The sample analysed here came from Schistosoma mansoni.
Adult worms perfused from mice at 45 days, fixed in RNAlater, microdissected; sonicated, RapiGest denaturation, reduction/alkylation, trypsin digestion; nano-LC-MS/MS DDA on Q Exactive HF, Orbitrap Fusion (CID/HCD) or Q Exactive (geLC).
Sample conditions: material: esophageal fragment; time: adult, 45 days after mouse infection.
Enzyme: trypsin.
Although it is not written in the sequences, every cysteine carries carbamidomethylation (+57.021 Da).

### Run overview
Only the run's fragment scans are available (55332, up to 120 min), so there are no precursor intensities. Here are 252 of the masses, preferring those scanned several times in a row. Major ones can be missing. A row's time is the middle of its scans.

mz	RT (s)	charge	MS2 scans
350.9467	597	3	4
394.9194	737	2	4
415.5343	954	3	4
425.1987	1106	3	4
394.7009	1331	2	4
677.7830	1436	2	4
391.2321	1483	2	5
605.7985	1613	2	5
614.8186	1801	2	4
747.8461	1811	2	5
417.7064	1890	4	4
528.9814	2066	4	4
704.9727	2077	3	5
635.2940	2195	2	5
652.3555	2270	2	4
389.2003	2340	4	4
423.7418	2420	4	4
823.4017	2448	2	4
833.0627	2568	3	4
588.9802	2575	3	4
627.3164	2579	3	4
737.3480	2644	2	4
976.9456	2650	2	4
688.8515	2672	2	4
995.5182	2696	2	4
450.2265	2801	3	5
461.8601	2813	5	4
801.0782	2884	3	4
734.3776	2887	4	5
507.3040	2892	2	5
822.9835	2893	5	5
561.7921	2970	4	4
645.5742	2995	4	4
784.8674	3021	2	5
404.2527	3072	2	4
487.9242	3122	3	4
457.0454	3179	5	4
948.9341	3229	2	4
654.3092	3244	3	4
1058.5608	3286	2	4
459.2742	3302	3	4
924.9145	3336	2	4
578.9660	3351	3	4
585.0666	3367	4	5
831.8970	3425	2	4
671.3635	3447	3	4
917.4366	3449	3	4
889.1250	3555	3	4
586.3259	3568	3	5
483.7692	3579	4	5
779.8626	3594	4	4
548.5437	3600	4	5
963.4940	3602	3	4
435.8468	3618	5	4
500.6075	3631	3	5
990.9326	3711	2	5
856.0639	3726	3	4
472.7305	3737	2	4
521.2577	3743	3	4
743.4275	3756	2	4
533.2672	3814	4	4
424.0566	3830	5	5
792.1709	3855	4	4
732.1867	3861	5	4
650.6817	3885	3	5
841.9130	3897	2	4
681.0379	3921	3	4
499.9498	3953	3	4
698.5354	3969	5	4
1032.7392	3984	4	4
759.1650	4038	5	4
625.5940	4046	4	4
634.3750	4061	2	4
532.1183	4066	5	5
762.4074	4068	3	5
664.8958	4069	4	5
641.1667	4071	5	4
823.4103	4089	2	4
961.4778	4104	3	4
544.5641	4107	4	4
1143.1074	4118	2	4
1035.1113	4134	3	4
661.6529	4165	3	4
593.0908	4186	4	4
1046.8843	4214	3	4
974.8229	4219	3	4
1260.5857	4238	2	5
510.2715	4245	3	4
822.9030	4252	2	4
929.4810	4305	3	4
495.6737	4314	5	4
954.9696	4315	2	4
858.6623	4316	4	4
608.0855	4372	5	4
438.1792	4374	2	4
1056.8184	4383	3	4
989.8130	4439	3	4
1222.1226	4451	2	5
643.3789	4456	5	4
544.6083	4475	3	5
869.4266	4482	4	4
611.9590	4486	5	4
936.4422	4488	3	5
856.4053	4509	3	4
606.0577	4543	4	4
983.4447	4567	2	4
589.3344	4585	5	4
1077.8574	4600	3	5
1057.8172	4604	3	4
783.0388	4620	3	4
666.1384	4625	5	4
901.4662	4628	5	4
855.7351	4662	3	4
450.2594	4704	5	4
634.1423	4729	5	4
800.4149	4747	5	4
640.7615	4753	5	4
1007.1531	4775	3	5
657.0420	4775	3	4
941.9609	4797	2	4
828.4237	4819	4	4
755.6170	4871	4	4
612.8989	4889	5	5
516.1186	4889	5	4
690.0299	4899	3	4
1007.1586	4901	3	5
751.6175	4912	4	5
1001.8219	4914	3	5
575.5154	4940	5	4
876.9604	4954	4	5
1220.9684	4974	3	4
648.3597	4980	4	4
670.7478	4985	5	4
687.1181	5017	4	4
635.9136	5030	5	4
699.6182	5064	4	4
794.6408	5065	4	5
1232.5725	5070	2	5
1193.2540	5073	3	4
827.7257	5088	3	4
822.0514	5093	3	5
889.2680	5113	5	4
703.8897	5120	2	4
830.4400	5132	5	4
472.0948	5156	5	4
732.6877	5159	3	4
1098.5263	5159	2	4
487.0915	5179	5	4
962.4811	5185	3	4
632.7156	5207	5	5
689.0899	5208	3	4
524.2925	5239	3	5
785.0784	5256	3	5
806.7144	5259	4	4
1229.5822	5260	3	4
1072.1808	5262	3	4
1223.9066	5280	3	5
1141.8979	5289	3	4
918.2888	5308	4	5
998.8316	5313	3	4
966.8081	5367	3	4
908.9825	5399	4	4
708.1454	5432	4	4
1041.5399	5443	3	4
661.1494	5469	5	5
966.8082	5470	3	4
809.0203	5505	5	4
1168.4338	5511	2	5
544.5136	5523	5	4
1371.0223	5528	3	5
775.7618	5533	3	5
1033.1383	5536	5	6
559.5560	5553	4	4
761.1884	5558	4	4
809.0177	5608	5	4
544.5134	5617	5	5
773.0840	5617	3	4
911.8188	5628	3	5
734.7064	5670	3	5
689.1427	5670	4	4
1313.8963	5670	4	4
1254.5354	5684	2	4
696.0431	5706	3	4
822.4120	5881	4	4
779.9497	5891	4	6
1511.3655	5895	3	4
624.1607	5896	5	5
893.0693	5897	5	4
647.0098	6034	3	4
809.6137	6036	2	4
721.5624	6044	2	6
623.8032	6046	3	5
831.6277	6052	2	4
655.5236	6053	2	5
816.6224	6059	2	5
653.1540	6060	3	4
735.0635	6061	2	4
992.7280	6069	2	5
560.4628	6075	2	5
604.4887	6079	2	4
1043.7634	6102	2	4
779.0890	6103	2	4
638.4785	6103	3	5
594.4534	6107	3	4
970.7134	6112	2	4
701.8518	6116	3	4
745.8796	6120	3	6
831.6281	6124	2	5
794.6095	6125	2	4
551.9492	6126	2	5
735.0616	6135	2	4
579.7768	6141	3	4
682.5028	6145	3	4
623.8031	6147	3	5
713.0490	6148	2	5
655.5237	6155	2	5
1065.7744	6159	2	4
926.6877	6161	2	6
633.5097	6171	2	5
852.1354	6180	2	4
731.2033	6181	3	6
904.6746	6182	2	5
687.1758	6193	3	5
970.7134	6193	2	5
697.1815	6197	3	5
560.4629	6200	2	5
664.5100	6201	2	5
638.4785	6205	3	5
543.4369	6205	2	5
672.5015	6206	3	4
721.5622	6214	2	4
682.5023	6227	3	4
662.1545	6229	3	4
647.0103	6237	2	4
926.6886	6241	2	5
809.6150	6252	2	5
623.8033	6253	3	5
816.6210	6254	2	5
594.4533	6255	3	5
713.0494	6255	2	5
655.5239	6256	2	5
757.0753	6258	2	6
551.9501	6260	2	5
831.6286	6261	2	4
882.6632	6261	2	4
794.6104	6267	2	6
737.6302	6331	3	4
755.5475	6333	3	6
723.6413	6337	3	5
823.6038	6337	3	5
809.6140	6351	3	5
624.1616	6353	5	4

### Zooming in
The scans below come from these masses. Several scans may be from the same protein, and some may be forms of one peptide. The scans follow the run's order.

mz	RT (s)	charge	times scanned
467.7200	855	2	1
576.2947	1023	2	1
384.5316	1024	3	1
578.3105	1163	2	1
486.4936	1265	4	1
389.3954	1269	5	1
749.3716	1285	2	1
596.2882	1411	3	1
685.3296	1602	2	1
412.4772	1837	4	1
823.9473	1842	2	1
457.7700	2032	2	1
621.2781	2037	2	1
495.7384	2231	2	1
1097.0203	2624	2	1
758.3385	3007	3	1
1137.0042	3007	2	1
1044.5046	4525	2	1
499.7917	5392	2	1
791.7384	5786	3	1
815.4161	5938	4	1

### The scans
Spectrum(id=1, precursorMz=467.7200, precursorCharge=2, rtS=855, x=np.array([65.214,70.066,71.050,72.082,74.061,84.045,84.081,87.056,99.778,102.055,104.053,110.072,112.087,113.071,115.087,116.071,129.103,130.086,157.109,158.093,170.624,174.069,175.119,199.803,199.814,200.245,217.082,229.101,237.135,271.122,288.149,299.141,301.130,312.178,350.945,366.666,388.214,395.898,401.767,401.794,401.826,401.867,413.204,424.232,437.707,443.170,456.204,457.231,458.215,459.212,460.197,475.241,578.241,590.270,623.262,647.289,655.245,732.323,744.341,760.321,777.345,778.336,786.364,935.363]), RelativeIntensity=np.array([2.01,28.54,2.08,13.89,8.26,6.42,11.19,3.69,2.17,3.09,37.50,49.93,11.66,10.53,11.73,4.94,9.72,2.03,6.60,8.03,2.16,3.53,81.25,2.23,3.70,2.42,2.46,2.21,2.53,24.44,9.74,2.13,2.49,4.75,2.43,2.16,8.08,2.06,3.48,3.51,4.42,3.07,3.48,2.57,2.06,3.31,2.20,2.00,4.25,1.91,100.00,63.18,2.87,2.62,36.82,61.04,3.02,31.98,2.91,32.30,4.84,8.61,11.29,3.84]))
Top hit: MRGDYHR
Estimated confidence: 0.99
Source protein: 14-3-3 epsilon 2 (Q95W36)
What each peak is: 175.119 y1, 312.178 y2, 475.241 y3, 590.270 y4, 647.289 y5, 288.149 b2, 460.197 b4, 623.262 b5, 760.321 b6, 157.109 y1-H2O, 158.093 y1-NH3, 457.231 y3-H2O, 458.215 y3-NH3, 786.364 y6-NH3, 271.122 b2-NH3, 443.170 b4-NH3, 732.323 a6, 459.212 parent-NH3^2, 301.130 internal YH, 104.053 M immonium, 110.072 H immonium, 112.087 R-NH3 immonium

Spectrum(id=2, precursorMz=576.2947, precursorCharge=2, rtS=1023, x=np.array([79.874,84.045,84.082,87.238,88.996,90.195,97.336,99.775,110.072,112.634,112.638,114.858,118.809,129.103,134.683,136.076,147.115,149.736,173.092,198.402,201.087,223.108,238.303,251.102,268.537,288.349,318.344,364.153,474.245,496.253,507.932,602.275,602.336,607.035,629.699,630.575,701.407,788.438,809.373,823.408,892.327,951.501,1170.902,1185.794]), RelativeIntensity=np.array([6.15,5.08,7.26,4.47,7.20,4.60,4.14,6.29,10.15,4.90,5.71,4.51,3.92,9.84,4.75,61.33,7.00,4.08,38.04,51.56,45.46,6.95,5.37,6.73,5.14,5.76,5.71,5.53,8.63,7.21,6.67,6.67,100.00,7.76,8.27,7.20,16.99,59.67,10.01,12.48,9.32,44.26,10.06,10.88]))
Top hit: AEYSVGNQRK
Estimated confidence: 0.99
Source protein: 14-3-3 epsilon 2 (Q95W36)
What each peak is: 147.115 y1, 602.336 y5, 701.407 y6, 788.438 y7, 951.501 y8, 201.087 b2, 364.153 b3, 129.103 y1-H2O, 173.092 a2, 223.108 internal YS-CO, 251.102 internal YS, 84.045 E-H2O immonium, 84.082 K-NH3 immonium, 136.076 Y immonium

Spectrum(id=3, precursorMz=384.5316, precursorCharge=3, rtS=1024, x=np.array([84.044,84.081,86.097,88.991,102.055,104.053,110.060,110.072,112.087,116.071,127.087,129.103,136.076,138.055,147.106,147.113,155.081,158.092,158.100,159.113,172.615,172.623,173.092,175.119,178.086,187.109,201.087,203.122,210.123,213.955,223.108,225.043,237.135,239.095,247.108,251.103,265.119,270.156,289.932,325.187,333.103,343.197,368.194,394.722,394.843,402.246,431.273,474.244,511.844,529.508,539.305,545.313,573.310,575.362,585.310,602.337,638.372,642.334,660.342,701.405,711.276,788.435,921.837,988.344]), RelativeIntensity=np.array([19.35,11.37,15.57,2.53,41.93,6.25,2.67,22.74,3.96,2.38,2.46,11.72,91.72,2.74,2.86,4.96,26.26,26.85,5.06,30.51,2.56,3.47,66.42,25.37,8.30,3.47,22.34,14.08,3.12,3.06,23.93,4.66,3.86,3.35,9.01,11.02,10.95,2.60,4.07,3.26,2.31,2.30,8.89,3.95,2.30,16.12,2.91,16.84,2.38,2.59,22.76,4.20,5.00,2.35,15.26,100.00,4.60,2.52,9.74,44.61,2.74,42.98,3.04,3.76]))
The same neutral mass as scan 2, at another charge and at about the same time. Shared peaks include that scan's b2, y1, y5, y6 and y7.
Top hit: AEYSVGNQRK
Estimated confidence: 0.99
Source protein: 14-3-3 epsilon 2 (Q95W36)
What each peak is: 147.113 y1, 431.273 y3, 545.313 y4, 602.337 y5, 701.405 y6, 788.435 y7, 394.722 y7^2, 201.087 b2, 129.103 y1-H2O, 585.310 y5-NH3, 173.092 a2, 159.113 internal SV-CO, 187.109 internal SV, 223.108 internal YS-CO, 251.103 internal YS, 84.044 E-H2O immonium, 84.081 K-NH3 immonium, 102.055 E immonium, 112.087 R-NH3 immonium, 136.076 Y immonium

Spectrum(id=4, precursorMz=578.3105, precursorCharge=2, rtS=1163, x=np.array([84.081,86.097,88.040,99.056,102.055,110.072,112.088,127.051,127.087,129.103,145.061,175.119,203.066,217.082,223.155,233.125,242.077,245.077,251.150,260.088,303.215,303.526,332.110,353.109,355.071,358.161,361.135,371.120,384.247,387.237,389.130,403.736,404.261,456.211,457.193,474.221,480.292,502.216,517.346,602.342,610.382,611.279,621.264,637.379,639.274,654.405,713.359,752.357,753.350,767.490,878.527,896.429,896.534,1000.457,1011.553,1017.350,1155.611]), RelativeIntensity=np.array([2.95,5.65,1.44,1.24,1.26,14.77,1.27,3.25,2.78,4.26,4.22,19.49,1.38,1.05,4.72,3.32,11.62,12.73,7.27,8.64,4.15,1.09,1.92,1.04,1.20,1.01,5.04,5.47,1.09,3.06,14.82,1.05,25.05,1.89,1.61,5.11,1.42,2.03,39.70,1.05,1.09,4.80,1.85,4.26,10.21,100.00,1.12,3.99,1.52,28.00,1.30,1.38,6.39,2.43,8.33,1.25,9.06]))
Top hit: GSDEIHITKR
Estimated confidence: 0.99
Source protein: 14-3-3 epsilon 2 (Q95W36)
What each peak is: 175.119 y1, 303.215 y2, 404.261 y3, 517.346 y4, 654.405 y5, 767.490 y6, 384.247 y6^2, 896.534 y7, 1011.553 y8, 145.061 b2, 260.088 b3, 389.130 b4, 502.216 b5, 639.274 b6, 752.357 b7, 387.237 y3-NH3, 637.379 y5-NH3, 878.527 y7-H2O, 127.051 b2-H2O, 242.077 b3-H2O, 371.120 b4-H2O, 621.264 b6-H2O, 361.135 a4, 474.221 a5, 611.279 a6, 1155.611 parent, 203.066 internal SD, 217.082 internal DE-CO, 223.155 internal IH-CO, 245.077 internal DE, 251.150 internal IH, 332.110 internal SDE, 358.161 internal DEI, 480.292 internal HITK, 84.081 K-NH3 immonium, 86.097 L/I immonium, 88.040 D immonium, 102.055 E immonium, 110.072 H immonium, 112.088 R-NH3 immonium

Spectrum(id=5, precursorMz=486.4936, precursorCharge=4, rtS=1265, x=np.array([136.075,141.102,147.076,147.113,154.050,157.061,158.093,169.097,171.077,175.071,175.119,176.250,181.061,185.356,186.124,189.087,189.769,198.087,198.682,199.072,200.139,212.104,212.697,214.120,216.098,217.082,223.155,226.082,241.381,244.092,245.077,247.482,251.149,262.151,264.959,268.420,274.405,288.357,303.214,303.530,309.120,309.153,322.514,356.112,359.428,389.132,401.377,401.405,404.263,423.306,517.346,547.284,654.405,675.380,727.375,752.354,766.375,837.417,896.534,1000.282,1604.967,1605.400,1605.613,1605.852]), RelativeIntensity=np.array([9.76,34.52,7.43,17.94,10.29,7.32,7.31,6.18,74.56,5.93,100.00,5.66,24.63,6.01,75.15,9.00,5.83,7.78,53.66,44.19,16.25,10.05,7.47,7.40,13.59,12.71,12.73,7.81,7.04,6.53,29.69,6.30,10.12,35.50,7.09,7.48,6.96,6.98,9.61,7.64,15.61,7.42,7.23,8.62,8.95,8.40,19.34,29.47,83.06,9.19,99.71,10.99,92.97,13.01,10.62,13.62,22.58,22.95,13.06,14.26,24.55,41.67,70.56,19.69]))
Relative to scan 4, the neutral mass is about 787.34 Da heavier. The peaks in common include that scan's y1, y2, y3, y4, y5 and y7.
Top hit: ESQDEAKGSDEIHITKR
Estimated confidence: 0.90
Source protein: 14-3-3 epsilon 2 (Q95W36)
What each peak is: 175.119 y1, 303.214 y2, 404.263 y3, 517.346 y4, 654.405 y5, 896.534 y7, 217.082 b2, 158.093 y1-NH3, 199.072 b2-H2O, 189.087 a2, 389.132 internal GSDE

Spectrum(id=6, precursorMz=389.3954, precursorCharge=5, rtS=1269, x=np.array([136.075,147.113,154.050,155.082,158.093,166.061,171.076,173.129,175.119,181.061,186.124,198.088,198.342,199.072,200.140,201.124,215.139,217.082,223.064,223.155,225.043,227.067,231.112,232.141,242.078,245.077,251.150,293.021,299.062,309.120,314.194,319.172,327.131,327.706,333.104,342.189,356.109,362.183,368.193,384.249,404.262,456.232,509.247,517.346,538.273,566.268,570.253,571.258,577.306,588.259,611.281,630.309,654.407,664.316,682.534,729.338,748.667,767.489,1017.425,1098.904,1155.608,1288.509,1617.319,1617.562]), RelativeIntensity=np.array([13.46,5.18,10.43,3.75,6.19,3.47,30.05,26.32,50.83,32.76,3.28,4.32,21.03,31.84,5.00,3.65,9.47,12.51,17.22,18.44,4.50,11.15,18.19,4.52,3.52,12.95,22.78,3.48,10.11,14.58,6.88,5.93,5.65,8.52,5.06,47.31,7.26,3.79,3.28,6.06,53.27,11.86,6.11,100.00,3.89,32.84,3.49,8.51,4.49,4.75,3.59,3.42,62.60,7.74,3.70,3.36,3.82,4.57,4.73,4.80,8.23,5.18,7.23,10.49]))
The same neutral mass as scan 5, at another charge and at about the same time. The peaks in common include scan 5's b2, y1, y3, y4 and y5.
Top hit: ESQDEAKGSDEIHITKR
Estimated confidence: 0.90
Source protein: 14-3-3 epsilon 2 (Q95W36)
What each peak is: 175.119 y1, 404.262 y3, 517.346 y4, 654.407 y5, 327.706 y5^2, 767.489 y6, 384.249 y6^2, 1155.608 y10, 217.082 b2, 158.093 y1-NH3, 199.072 b2-H2O, 327.131 b3-H2O

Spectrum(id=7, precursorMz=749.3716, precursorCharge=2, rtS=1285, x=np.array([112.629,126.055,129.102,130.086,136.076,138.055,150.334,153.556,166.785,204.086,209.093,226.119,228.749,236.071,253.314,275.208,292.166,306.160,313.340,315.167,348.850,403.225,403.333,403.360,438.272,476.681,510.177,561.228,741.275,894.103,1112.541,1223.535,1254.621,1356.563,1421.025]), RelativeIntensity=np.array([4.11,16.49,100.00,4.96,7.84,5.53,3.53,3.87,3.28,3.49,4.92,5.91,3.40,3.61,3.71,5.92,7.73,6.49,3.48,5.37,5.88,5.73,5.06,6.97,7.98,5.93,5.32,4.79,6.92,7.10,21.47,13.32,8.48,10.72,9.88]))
Top hit: KDAAENSLCAYKK
Estimated confidence: 0.90
Source protein: 14-3-3 epsilon 2 (Q95W36)
What each peak is: 275.208 y2, 438.272 y3, 1112.541 y9, 1254.621 y11, 315.167 b3, 1223.535 b11, 129.102 y1-H2O, 130.086 y1-NH3, 226.119 b2-H2O, 136.076 Y immonium

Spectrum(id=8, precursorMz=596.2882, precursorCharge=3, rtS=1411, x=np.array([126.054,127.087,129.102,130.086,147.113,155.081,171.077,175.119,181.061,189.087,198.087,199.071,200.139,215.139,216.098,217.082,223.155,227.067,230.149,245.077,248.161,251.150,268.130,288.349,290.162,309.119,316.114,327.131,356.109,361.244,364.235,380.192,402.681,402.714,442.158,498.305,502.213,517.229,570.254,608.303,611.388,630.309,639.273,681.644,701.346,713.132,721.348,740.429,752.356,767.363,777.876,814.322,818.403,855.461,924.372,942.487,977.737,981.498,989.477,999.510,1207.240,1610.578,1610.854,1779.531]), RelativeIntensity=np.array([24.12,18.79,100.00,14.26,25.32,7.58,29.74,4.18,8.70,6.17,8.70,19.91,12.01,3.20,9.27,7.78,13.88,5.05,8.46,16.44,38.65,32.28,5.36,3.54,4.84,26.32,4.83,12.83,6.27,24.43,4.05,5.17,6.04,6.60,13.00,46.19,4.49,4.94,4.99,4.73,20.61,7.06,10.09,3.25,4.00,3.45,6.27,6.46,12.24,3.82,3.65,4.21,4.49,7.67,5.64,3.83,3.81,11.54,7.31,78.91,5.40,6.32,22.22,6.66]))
Against scan 6, the neutral mass is about 156.10 Da lighter. Recurring here: that scan's b2. Shifted by that mass: that scan's y3 to 248.161 (y2 here), y4 to 361.244 (y3 here), y5 to 498.305 (y4 here), y6 to 611.388 (y5 here), y10 to 999.510 (y9 here).
Top hit: ESQDEAKGSDEIHITK
Estimated confidence: 0.99
Source protein: 14-3-3 epsilon 2 (Q95W36)
What each peak is: 147.113 y1, 248.161 y2, 361.244 y3, 498.305 y4, 611.388 y5, 740.429 y6, 855.461 y7, 942.487 y8, 999.510 y9, 217.082 b2, 129.102 y1-H2O, 130.086 y1-NH3, 230.149 y2-H2O, 981.498 y9-H2O, 199.071 b2-H2O, 327.131 b3-H2O, 442.158 b4-H2O, 189.087 a2, 198.087 internal SQ-H2O, 200.139 internal AK, 215.139 internal IT, 216.098 internal SQ, 223.155 internal IH-CO, 227.067 internal DE-H2O, 245.077 internal DE, 251.150 internal IH, 316.114 internal DEA, 364.235 internal IHI, 380.192 internal EIH

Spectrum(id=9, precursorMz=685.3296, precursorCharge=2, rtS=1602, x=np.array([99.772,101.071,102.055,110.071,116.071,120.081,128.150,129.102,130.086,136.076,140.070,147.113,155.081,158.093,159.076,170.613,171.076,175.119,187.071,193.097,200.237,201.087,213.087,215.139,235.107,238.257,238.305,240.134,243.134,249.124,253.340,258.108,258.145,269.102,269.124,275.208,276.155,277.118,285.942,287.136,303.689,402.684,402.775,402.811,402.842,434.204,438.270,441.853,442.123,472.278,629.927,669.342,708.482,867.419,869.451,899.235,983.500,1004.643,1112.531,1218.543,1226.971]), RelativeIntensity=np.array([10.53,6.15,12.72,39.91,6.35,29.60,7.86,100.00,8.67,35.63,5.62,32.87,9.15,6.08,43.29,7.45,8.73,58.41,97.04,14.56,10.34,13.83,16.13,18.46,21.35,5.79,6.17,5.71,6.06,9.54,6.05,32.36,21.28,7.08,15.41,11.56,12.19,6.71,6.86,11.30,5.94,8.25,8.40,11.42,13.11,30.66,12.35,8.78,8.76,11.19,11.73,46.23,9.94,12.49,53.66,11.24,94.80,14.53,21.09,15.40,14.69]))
Relative to scan 7, the neutral mass is about 128.08 Da lighter. Shared peaks include scan 7's y2, y3 and y9.
Top hit: DAAENSLCAYKK
Estimated confidence: 0.90
Source protein: 14-3-3 epsilon 2 (Q95W36)
What each peak is: 147.113 y1, 275.208 y2, 438.270 y3, 669.342 y5, 869.451 y7, 983.500 y8, 1112.531 y9, 187.071 b2, 258.108 b3, 129.102 y1-H2O, 130.086 y1-NH3, 159.076 a2, 201.087 internal AE, 235.107 internal AY, 102.055 E immonium, 136.076 Y immonium

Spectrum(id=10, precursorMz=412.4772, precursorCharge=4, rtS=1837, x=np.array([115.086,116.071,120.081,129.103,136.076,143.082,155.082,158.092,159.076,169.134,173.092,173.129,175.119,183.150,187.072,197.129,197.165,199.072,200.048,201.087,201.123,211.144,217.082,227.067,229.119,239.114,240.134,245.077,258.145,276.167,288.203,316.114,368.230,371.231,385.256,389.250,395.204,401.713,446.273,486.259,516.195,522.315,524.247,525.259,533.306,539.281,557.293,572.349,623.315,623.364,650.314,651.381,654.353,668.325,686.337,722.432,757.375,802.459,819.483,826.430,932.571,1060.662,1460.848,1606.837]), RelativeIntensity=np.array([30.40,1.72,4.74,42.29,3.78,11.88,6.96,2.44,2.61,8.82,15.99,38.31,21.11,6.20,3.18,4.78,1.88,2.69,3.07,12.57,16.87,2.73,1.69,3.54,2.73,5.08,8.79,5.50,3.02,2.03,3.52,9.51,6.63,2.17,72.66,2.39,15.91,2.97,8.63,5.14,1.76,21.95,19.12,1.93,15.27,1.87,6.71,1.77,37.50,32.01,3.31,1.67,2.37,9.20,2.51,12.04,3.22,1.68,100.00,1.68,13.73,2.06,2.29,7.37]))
Top hit: AAEDAEKLPVTHPIR
Estimated confidence: 0.99
Source protein: 14-3-3 epsilon 2 (Q95W36)
What each peak is: 175.119 y1, 288.203 y2, 385.256 y3, 522.315 y4, 623.364 y5, 722.432 y6, 819.483 y7, 932.571 y8, 1060.662 y9, 143.082 b2, 158.092 y1-NH3, 368.230 y3-NH3, 802.459 y7-NH3, 623.315 b12-NH3^2, 115.086 a2, 159.076 internal DA-CO, 169.134 internal PV-CO, 173.092 internal AE-CO, 173.129 internal VT-CO, 183.150 internal LP-CO, 187.072 internal DA, 197.129 internal PV, 201.087 internal AE, 201.123 internal VT, 211.144 internal LP, 217.082 internal ED-CO, 227.067 internal ED-H2O, 239.114 internal TH, 240.134 internal EK-H2O, 245.077 internal ED, 258.145 internal EK, 316.114 internal AED, 371.231 internal EKL

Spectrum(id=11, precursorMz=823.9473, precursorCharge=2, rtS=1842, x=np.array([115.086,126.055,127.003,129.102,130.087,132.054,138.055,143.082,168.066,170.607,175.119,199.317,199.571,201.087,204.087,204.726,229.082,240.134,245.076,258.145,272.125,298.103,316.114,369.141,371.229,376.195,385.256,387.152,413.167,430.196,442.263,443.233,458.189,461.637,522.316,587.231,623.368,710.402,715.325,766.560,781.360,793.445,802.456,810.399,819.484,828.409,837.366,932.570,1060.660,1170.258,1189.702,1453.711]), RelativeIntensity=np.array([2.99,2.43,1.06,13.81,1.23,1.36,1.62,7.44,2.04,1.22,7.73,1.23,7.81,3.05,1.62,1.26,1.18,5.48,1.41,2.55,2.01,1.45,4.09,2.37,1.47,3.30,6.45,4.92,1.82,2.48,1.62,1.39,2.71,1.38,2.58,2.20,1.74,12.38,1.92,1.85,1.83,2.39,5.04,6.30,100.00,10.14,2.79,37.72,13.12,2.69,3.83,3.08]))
The same neutral mass as scan 10, in a different charge state and at about the same time. The peaks in common include scan 10's b2, y1, y3, y4, y5, y7, y8 and y9.
Top hit: AAEDAEKLPVTHPIR
Estimated confidence: 0.99
Source protein: 14-3-3 epsilon 2 (Q95W36)
What each peak is: 175.119 y1, 385.256 y3, 522.316 y4, 623.368 y5, 819.484 y7, 932.570 y8, 1060.660 y9, 1189.702 y10, 143.082 b2, 272.125 b3, 387.152 b4, 458.189 b5, 587.231 b6, 715.325 b7, 828.409 b8, 802.456 y7-NH3, 369.141 b4-H2O, 810.399 b8-H2O, 115.086 a2, 430.196 a5, 201.087 internal AE, 240.134 internal EK-H2O, 245.076 internal ED, 258.145 internal EK, 298.103 internal AED-H2O, 316.114 internal AED, 371.229 internal EKL, 442.263 internal AEKL

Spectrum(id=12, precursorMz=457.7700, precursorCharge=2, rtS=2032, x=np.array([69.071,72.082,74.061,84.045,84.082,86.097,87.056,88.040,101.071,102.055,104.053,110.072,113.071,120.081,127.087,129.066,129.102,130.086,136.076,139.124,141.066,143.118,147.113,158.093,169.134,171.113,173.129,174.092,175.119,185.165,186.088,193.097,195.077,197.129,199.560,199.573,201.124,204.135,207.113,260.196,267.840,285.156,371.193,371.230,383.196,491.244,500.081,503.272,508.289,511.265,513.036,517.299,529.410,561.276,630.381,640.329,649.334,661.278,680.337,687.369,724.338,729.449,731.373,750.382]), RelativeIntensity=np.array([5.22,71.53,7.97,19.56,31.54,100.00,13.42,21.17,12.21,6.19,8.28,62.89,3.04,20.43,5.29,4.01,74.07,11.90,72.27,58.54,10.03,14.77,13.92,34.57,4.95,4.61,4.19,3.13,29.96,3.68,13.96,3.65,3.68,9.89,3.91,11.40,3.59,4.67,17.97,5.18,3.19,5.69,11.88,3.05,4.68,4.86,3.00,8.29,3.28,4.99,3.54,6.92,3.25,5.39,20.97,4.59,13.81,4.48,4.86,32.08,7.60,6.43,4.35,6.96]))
Top hit: NAVLEQIK
Estimated confidence: 0.99
Source protein: phosphatidylserine decarboxylase (A0A3Q0KD90)
What each peak is: 147.113 y1, 260.196 y2, 517.299 y4, 630.381 y5, 729.449 y6, 186.088 b2, 285.156 b3, 129.102 y1-H2O, 130.086 y1-NH3, 371.230 y3-NH3, 87.056 a1, 158.093 a2, 371.193 internal LEQ, 72.082 V immonium, 84.045 E-H2O immonium, 84.082 K-NH3 immonium, 86.097 L/I immonium, 101.071 Q immonium, 102.055 E immonium

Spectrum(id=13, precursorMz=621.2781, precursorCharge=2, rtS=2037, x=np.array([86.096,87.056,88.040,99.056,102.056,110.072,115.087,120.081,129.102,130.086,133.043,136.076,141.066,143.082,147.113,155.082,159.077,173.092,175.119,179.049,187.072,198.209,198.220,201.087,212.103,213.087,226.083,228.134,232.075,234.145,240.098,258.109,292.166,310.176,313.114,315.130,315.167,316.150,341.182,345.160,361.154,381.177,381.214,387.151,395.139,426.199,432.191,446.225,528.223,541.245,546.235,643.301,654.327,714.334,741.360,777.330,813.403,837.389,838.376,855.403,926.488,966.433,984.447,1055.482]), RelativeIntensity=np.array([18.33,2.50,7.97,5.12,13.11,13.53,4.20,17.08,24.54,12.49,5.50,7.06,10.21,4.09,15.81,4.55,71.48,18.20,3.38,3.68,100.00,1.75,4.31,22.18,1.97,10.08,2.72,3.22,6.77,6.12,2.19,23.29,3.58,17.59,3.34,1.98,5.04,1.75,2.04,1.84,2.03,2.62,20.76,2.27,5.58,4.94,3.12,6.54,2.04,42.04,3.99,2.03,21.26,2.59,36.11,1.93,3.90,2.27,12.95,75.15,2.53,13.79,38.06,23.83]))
Compared with scan 9, this peptide measures about 128.10 Da lighter. Shared peaks include scan 9's b2, b3 and y1. Moved by the same mass: scan 9's y3 to 310.176 (y2 here), y5 to 541.245 (y4 here), y7 to 741.360 (y6 here), y8 to 855.403 (y7 here), y9 to 984.447 (y8 here).
Top hit: DAAENSLCAYK
Estimated confidence: 0.99
Source protein: 14-3-3 epsilon 2 (Q95W36)
What each peak is: 147.113 y1, 310.176 y2, 381.214 y3, 541.245 y4, 654.327 y5, 741.360 y6, 855.403 y7, 984.447 y8, 1055.482 y9, 187.072 b2, 258.109 b3, 387.151 b4, 129.102 y1-H2O, 130.086 y1-NH3, 292.166 y2-H2O, 837.389 y7-H2O, 838.376 y7-NH3, 966.433 y8-H2O, 240.098 b3-H2O, 88.040 a1, 159.077 a2, 115.087 internal AA-CO, 143.082 internal AA, 173.092 internal AE-CO, 201.087 internal AE, 232.075 internal CA, 315.130 internal AEN, 315.167 internal NSL, 345.160 internal LCA, 361.154 internal SLC, 395.139 internal CAY, 432.191 internal SLCA, 86.096 L/I immonium, 87.056 N immonium, 102.056 E immonium, 133.043 C(cam) immonium, 136.076 Y immonium

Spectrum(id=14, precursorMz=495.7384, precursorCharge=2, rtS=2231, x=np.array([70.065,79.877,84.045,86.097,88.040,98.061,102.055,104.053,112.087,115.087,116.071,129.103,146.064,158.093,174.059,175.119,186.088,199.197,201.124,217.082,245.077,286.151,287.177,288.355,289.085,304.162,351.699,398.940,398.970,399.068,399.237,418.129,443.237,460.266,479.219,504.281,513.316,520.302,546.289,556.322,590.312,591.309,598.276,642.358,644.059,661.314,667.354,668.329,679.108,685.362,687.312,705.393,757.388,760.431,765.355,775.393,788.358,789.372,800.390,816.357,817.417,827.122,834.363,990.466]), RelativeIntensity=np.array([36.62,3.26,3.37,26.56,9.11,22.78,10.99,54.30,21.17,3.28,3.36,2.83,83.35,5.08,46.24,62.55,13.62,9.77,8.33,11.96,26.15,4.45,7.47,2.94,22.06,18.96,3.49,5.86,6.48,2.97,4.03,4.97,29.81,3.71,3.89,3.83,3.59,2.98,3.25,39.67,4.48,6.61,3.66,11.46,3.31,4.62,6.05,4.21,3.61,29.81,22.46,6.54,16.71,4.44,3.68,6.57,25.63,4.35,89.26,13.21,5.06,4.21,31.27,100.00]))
Top hit: [Acetyl]-MDELRER
Estimated confidence: 0.99
Source protein: 14-3-3 epsilon 2 (Q95W36)
What each peak is: 175.119 y1, 304.162 y2, 460.266 y3, 287.177 y4^2, 351.699 y5^2, 817.417 y6, 174.059 b1, 289.085 b2, 418.129 b3, 687.312 b5, 816.357 b6, 158.093 y1-NH3, 286.151 y2-H2O, 443.237 y3-NH3, 556.322 y4-NH3, 685.362 y5-NH3, 800.390 y6-NH3, 146.064 a1, 788.358 a6, 990.466 parent, 217.082 internal DE-CO, 245.077 internal DE, 399.237 internal ELR, 84.045 E-H2O immonium, 86.097 L/I immonium, 88.040 D immonium, 102.055 E immonium, 104.053 M immonium, 112.087 R-NH3 immonium

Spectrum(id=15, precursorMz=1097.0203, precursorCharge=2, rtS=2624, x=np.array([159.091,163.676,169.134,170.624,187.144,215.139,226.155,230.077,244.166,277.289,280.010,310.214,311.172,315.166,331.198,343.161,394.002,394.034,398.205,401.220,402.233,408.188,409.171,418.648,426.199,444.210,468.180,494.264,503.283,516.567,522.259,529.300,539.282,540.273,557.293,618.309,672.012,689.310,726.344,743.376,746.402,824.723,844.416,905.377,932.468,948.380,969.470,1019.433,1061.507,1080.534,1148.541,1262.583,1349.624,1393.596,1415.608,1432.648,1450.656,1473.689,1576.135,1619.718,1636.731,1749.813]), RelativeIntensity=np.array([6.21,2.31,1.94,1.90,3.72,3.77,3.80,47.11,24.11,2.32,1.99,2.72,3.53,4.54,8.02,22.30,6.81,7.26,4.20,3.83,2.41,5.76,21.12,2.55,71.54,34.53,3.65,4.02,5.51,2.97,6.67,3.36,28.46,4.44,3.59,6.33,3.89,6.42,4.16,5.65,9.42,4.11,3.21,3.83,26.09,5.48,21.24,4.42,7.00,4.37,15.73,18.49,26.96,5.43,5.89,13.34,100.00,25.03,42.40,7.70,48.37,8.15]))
Top hit: DNLTLWTSNSEGEKDTASPK
Estimated confidence: 0.99
Source protein: 14-3-3 epsilon 2 (Q95W36)
What each peak is: 244.166 y2, 331.198 y3, 402.233 y4, 503.283 y5, 618.309 y6, 746.402 y7, 932.468 y9, 1061.507 y10, 1148.541 y11, 1262.583 y12, 1349.624 y13, 1450.656 y14, 1636.731 y15, 1749.813 y16, 230.077 b2, 343.161 b3, 444.210 b4, 557.293 b5, 743.376 b6, 844.416 b7, 226.155 y2-H2O, 522.259 y10-H2O^2, 1432.648 y14-H2O, 1619.718 y15-NH3, 426.199 b4-H2O, 539.282 b5-H2O, 540.273 b5-NH3, 726.344 b6-NH3, 315.166 a3, 529.300 a5, 187.144 internal LT-CO, 215.139 internal LT, 401.220 internal TLW, 159.091 W immonium

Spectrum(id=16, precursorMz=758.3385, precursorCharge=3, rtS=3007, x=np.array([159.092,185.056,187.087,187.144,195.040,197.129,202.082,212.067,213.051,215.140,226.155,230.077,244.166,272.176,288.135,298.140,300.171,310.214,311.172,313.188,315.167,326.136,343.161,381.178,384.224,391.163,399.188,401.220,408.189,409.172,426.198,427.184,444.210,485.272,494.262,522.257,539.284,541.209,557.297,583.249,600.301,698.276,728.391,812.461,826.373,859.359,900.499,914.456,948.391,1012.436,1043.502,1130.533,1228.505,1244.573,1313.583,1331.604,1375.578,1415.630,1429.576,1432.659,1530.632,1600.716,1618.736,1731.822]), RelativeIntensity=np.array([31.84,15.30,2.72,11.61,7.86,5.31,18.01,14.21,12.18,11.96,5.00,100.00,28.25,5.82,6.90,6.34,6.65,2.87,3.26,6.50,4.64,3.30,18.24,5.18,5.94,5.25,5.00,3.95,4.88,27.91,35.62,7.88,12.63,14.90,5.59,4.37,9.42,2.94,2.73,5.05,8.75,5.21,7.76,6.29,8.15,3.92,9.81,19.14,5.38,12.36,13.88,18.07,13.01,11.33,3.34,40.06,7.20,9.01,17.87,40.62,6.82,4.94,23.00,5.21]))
Relative to scan 15, this peptide measures about 79.97 Da heavier. The peaks in common include that scan's b2, b3, b4, b5 and y2. Moved by the same mass: scan 15's y5 to 583.249, y6 to 698.276, y7 to 826.373, y9 to 1012.436, y11 to 1228.505.
Top hit: DNLTLWTSNSEGEKDTAS[Phospho]PK
Estimated confidence: 0.98
Source protein: 14-3-3 epsilon 2 (Q95W36)
What each peak is: 244.166 y2, 583.249 y5, 698.276 y6, 826.373 y7, 1012.436 y9, 1228.505 y11, 1429.576 y13, 1530.632 y14, 230.077 b2, 343.161 b3, 444.210 b4, 557.297 b5, 226.155 y2-H2O, 313.188 y3-H3PO4, 384.224 y4-H3PO4, 485.272 y5-H3PO4, 600.301 y6-H3PO4, 728.391 y7-H3PO4, 914.456 y9-H3PO4, 1043.502 y10-H3PO4, 522.257 y10-H3PO4^2, 1130.533 y11-H3PO4, 1244.573 y12-H3PO4, 1331.604 y13-H3PO4, 1432.659 y14-H3PO4, 1618.736 y15-H3PO4, 1731.822 y16-H3PO4, 212.067 b2-H2O, 213.051 b2-NH3, 326.136 b3-NH3, 426.198 b4-H2O, 427.184 b4-NH3, 539.284 b5-H2O, 202.082 a2, 315.167 a3, 187.144 internal LT-CO, 197.129 internal LT-H2O, 215.140 internal LT, 272.176 internal LW-CO, 288.135 internal WT, 300.171 internal LW, 401.220 internal TLW, 159.092 W immonium

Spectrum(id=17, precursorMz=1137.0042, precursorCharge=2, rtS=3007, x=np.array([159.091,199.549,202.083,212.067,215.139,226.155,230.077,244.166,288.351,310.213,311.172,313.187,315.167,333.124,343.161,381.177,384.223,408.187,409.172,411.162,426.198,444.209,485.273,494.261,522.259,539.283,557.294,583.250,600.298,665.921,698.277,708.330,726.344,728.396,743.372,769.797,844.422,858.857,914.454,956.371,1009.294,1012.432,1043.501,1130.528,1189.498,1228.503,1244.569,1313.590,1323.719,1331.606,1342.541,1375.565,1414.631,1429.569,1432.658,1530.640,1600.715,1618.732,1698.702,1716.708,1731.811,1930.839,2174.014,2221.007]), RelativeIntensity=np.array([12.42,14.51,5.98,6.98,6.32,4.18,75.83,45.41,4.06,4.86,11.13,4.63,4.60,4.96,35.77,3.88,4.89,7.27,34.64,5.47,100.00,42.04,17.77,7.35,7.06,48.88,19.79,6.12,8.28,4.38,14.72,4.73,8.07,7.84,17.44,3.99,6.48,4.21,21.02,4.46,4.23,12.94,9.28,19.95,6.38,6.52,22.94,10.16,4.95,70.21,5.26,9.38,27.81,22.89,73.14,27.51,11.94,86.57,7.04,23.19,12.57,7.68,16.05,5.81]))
Same neutral mass as scan 16, in a different charge state and at about the same time. Recurring here: scan 16's b5, y2, y5, y6, y9, y11, y13 and y14.
Top hit: DNLTLWTSNSEGEKDTAS[Phospho]PK
Estimated confidence: 0.99
Source protein: 14-3-3 epsilon 2 (Q95W36)
What each peak is: 244.166 y2, 411.162 y3, 583.250 y5, 698.277 y6, 1012.432 y9, 1228.503 y11, 1342.541 y12, 1429.569 y13, 1530.640 y14, 1716.708 y15, 858.857 y15^2, 1930.839 y17, 230.077 b2, 343.161 b3, 444.209 b4, 557.294 b5, 743.372 b6, 844.422 b7, 226.155 y2-H2O, 313.187 y3-H3PO4, 384.223 y4-H3PO4, 485.273 y5-H3PO4, 600.298 y6-H3PO4, 728.396 y7-H3PO4, 914.454 y9-H3PO4, 1043.501 y10-H3PO4, 522.259 y10-H3PO4^2, 1130.528 y11-H3PO4, 1244.569 y12-H3PO4, 1331.606 y13-H3PO4, 1432.658 y14-H3PO4, 1618.732 y15-H3PO4, 1698.702 y15-H2O, 1731.811 y16-H3PO4, 212.067 b2-H2O, 426.198 b4-H2O, 539.283 b5-H2O, 726.344 b6-NH3, 202.083 a2, 315.167 a3, 215.139 internal LT, 159.091 W immonium

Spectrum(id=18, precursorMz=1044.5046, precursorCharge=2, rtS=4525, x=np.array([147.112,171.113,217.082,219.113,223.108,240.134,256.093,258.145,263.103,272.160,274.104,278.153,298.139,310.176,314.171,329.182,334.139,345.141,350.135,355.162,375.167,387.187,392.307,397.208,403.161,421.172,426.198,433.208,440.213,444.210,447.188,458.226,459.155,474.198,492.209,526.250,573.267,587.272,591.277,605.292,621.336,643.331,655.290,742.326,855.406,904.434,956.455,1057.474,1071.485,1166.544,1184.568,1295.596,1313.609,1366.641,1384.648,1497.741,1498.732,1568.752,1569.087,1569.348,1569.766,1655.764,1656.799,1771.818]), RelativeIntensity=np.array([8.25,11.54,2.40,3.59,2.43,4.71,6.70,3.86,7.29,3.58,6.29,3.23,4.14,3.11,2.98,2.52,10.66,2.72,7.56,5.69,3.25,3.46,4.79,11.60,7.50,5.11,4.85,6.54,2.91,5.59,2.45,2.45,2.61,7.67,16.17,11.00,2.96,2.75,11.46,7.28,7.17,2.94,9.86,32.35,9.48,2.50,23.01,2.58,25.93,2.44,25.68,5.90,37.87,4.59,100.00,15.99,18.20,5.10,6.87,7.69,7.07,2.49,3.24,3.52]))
Top hit: VAFDSAIAELDTLSEESYK
Estimated confidence: 0.99
Source protein: 14-3-3 epsilon 2 (Q95W36)
What each peak is: 147.112 y1, 310.176 y2, 397.208 y3, 526.250 y4, 655.290 y5, 742.326 y6, 855.406 y7, 956.455 y8, 1071.485 y9, 1184.568 y10, 1313.609 y11, 1384.648 y12, 1497.741 y13, 1568.752 y14, 171.113 b2, 433.208 b4, 591.277 b6, 904.434 b9, 1295.596 y11-H2O, 1366.641 y12-H2O, 573.267 b6-H2O, 217.082 internal DT, 219.113 internal AF, 256.093 internal DSA-H2O, 263.103 internal FD, 272.160 internal SAI, 274.104 internal DSA, 314.171 internal IAE, 334.139 internal AFD, 350.135 internal FDS, 387.187 internal DSAI, 421.172 internal AFDS, 1569.766 y14 13C

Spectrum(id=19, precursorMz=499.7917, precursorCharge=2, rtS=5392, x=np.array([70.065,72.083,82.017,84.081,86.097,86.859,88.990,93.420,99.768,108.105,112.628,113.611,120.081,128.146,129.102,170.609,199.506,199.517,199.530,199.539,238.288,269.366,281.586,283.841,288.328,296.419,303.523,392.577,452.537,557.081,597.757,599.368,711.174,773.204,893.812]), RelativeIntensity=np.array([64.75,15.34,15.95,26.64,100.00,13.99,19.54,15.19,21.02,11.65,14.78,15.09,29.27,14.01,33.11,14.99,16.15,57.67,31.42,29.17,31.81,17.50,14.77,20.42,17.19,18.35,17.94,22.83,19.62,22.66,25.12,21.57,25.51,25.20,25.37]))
Top hit: unassigned

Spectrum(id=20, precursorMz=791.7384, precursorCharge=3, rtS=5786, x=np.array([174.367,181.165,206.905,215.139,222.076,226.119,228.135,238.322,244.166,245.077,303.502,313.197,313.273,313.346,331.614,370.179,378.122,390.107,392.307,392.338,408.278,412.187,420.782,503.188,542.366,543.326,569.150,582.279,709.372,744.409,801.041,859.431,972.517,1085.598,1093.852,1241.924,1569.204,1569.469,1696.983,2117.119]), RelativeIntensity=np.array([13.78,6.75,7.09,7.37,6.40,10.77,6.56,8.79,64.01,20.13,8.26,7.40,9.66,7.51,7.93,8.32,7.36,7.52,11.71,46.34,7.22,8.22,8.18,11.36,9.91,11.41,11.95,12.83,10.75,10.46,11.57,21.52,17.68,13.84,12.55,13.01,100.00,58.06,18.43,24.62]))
Top hit: ELDEICTSILNLLDNCLLPK
Estimated confidence: 0.90
Source protein: 14-3-3 epsilon 2 (Q95W36)
What each peak is: 244.166 y2, 744.409 y6, 859.431 y7, 972.517 y8, 1085.598 y9, 582.279 b5-H2O, 215.139 a2, 390.107 internal DNC, 503.188 internal LDNC

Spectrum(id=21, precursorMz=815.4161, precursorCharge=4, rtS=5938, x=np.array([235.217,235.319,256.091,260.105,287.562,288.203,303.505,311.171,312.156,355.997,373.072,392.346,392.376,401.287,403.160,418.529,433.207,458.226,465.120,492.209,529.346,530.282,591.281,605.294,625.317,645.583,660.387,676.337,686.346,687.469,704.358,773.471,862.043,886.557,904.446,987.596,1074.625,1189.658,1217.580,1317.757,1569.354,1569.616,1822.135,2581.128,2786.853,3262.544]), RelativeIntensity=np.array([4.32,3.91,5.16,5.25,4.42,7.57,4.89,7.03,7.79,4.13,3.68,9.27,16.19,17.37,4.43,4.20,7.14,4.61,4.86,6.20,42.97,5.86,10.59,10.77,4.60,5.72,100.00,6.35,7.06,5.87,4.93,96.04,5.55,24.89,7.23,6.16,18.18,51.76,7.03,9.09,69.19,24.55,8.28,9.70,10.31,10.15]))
Against scan 18, the neutral mass is about 1170.64 Da heavier. Recurring here: scan 18's b4, b6 and b9. Moved by the same mass: that scan's y1 to 1317.757 (y11 here).
Top hit: VAFDSAIAELDTLSEESYKDSTIIMQLLR
Estimated confidence: 0.99
Source protein: 14-3-3 epsilon 2 (Q95W36)
What each peak is: 288.203 y2, 401.287 y3, 529.346 y4, 660.387 y5, 773.471 y6, 886.557 y7, 987.596 y8, 1074.625 y9, 1189.658 y10, 1317.757 y11, 433.207 b4, 591.281 b6, 704.358 b7, 904.446 b9, 686.346 b7-H2O, 260.105 internal MQ

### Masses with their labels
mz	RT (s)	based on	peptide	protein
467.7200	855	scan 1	MRGDYHR	14-3-3 epsilon 2 (Q95W36)
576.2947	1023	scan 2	AEYSVGNQRK	14-3-3 epsilon 2 (Q95W36)
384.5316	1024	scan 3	AEYSVGNQRK	14-3-3 epsilon 2 (Q95W36)
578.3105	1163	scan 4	GSDEIHITKR	14-3-3 epsilon 2 (Q95W36)
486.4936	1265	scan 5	ESQDEAKGSDEIHITKR	14-3-3 epsilon 2 (Q95W36)
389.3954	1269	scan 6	ESQDEAKGSDEIHITKR	14-3-3 epsilon 2 (Q95W36)
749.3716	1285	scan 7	KDAAENSLCAYKK	14-3-3 epsilon 2 (Q95W36)
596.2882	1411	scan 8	ESQDEAKGSDEIHITK	14-3-3 epsilon 2 (Q95W36)
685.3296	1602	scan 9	DAAENSLCAYKK	14-3-3 epsilon 2 (Q95W36)
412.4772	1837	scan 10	AAEDAEKLPVTHPIR	14-3-3 epsilon 2 (Q95W36)
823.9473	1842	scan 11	AAEDAEKLPVTHPIR	14-3-3 epsilon 2 (Q95W36)
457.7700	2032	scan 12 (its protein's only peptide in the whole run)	NAVLEQIK	phosphatidylserine decarboxylase (A0A3Q0KD90) (rests on one peptide)
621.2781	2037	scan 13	DAAENSLCAYK	14-3-3 epsilon 2 (Q95W36)
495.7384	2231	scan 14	[Acetyl]-MDELRER	14-3-3 epsilon 2 (Q95W36)
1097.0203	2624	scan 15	DNLTLWTSNSEGEKDTASPK	14-3-3 epsilon 2 (Q95W36)
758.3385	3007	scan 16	DNLTLWTSNSEGEKDTAS[Phospho]PK	14-3-3 epsilon 2 (Q95W36)
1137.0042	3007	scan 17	DNLTLWTSNSEGEKDTAS[Phospho]PK	14-3-3 epsilon 2 (Q95W36)
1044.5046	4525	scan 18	VAFDSAIAELDTLSEESYK	14-3-3 epsilon 2 (Q95W36)
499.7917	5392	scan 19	no label	-
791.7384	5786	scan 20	ELDEICTSILNLLDNCLLPK	14-3-3 epsilon 2 (Q95W36)
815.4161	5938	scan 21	VAFDSAIAELDTLSEESYKDSTIIMQLLR	14-3-3 epsilon 2 (Q95W36)

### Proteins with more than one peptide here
- Scans 1, 2, 3, 4, 5, 6, 7, 8, 9, 10, 11, 13, 14, 15, 16, 17, 18, 20 and 21: 14 peptides of 14-3-3 epsilon 2 (Q95W36). These scans cover residues 1-7, 69-85, 93-112, 125-131, 134-170 and 197-245 of its 249 residues.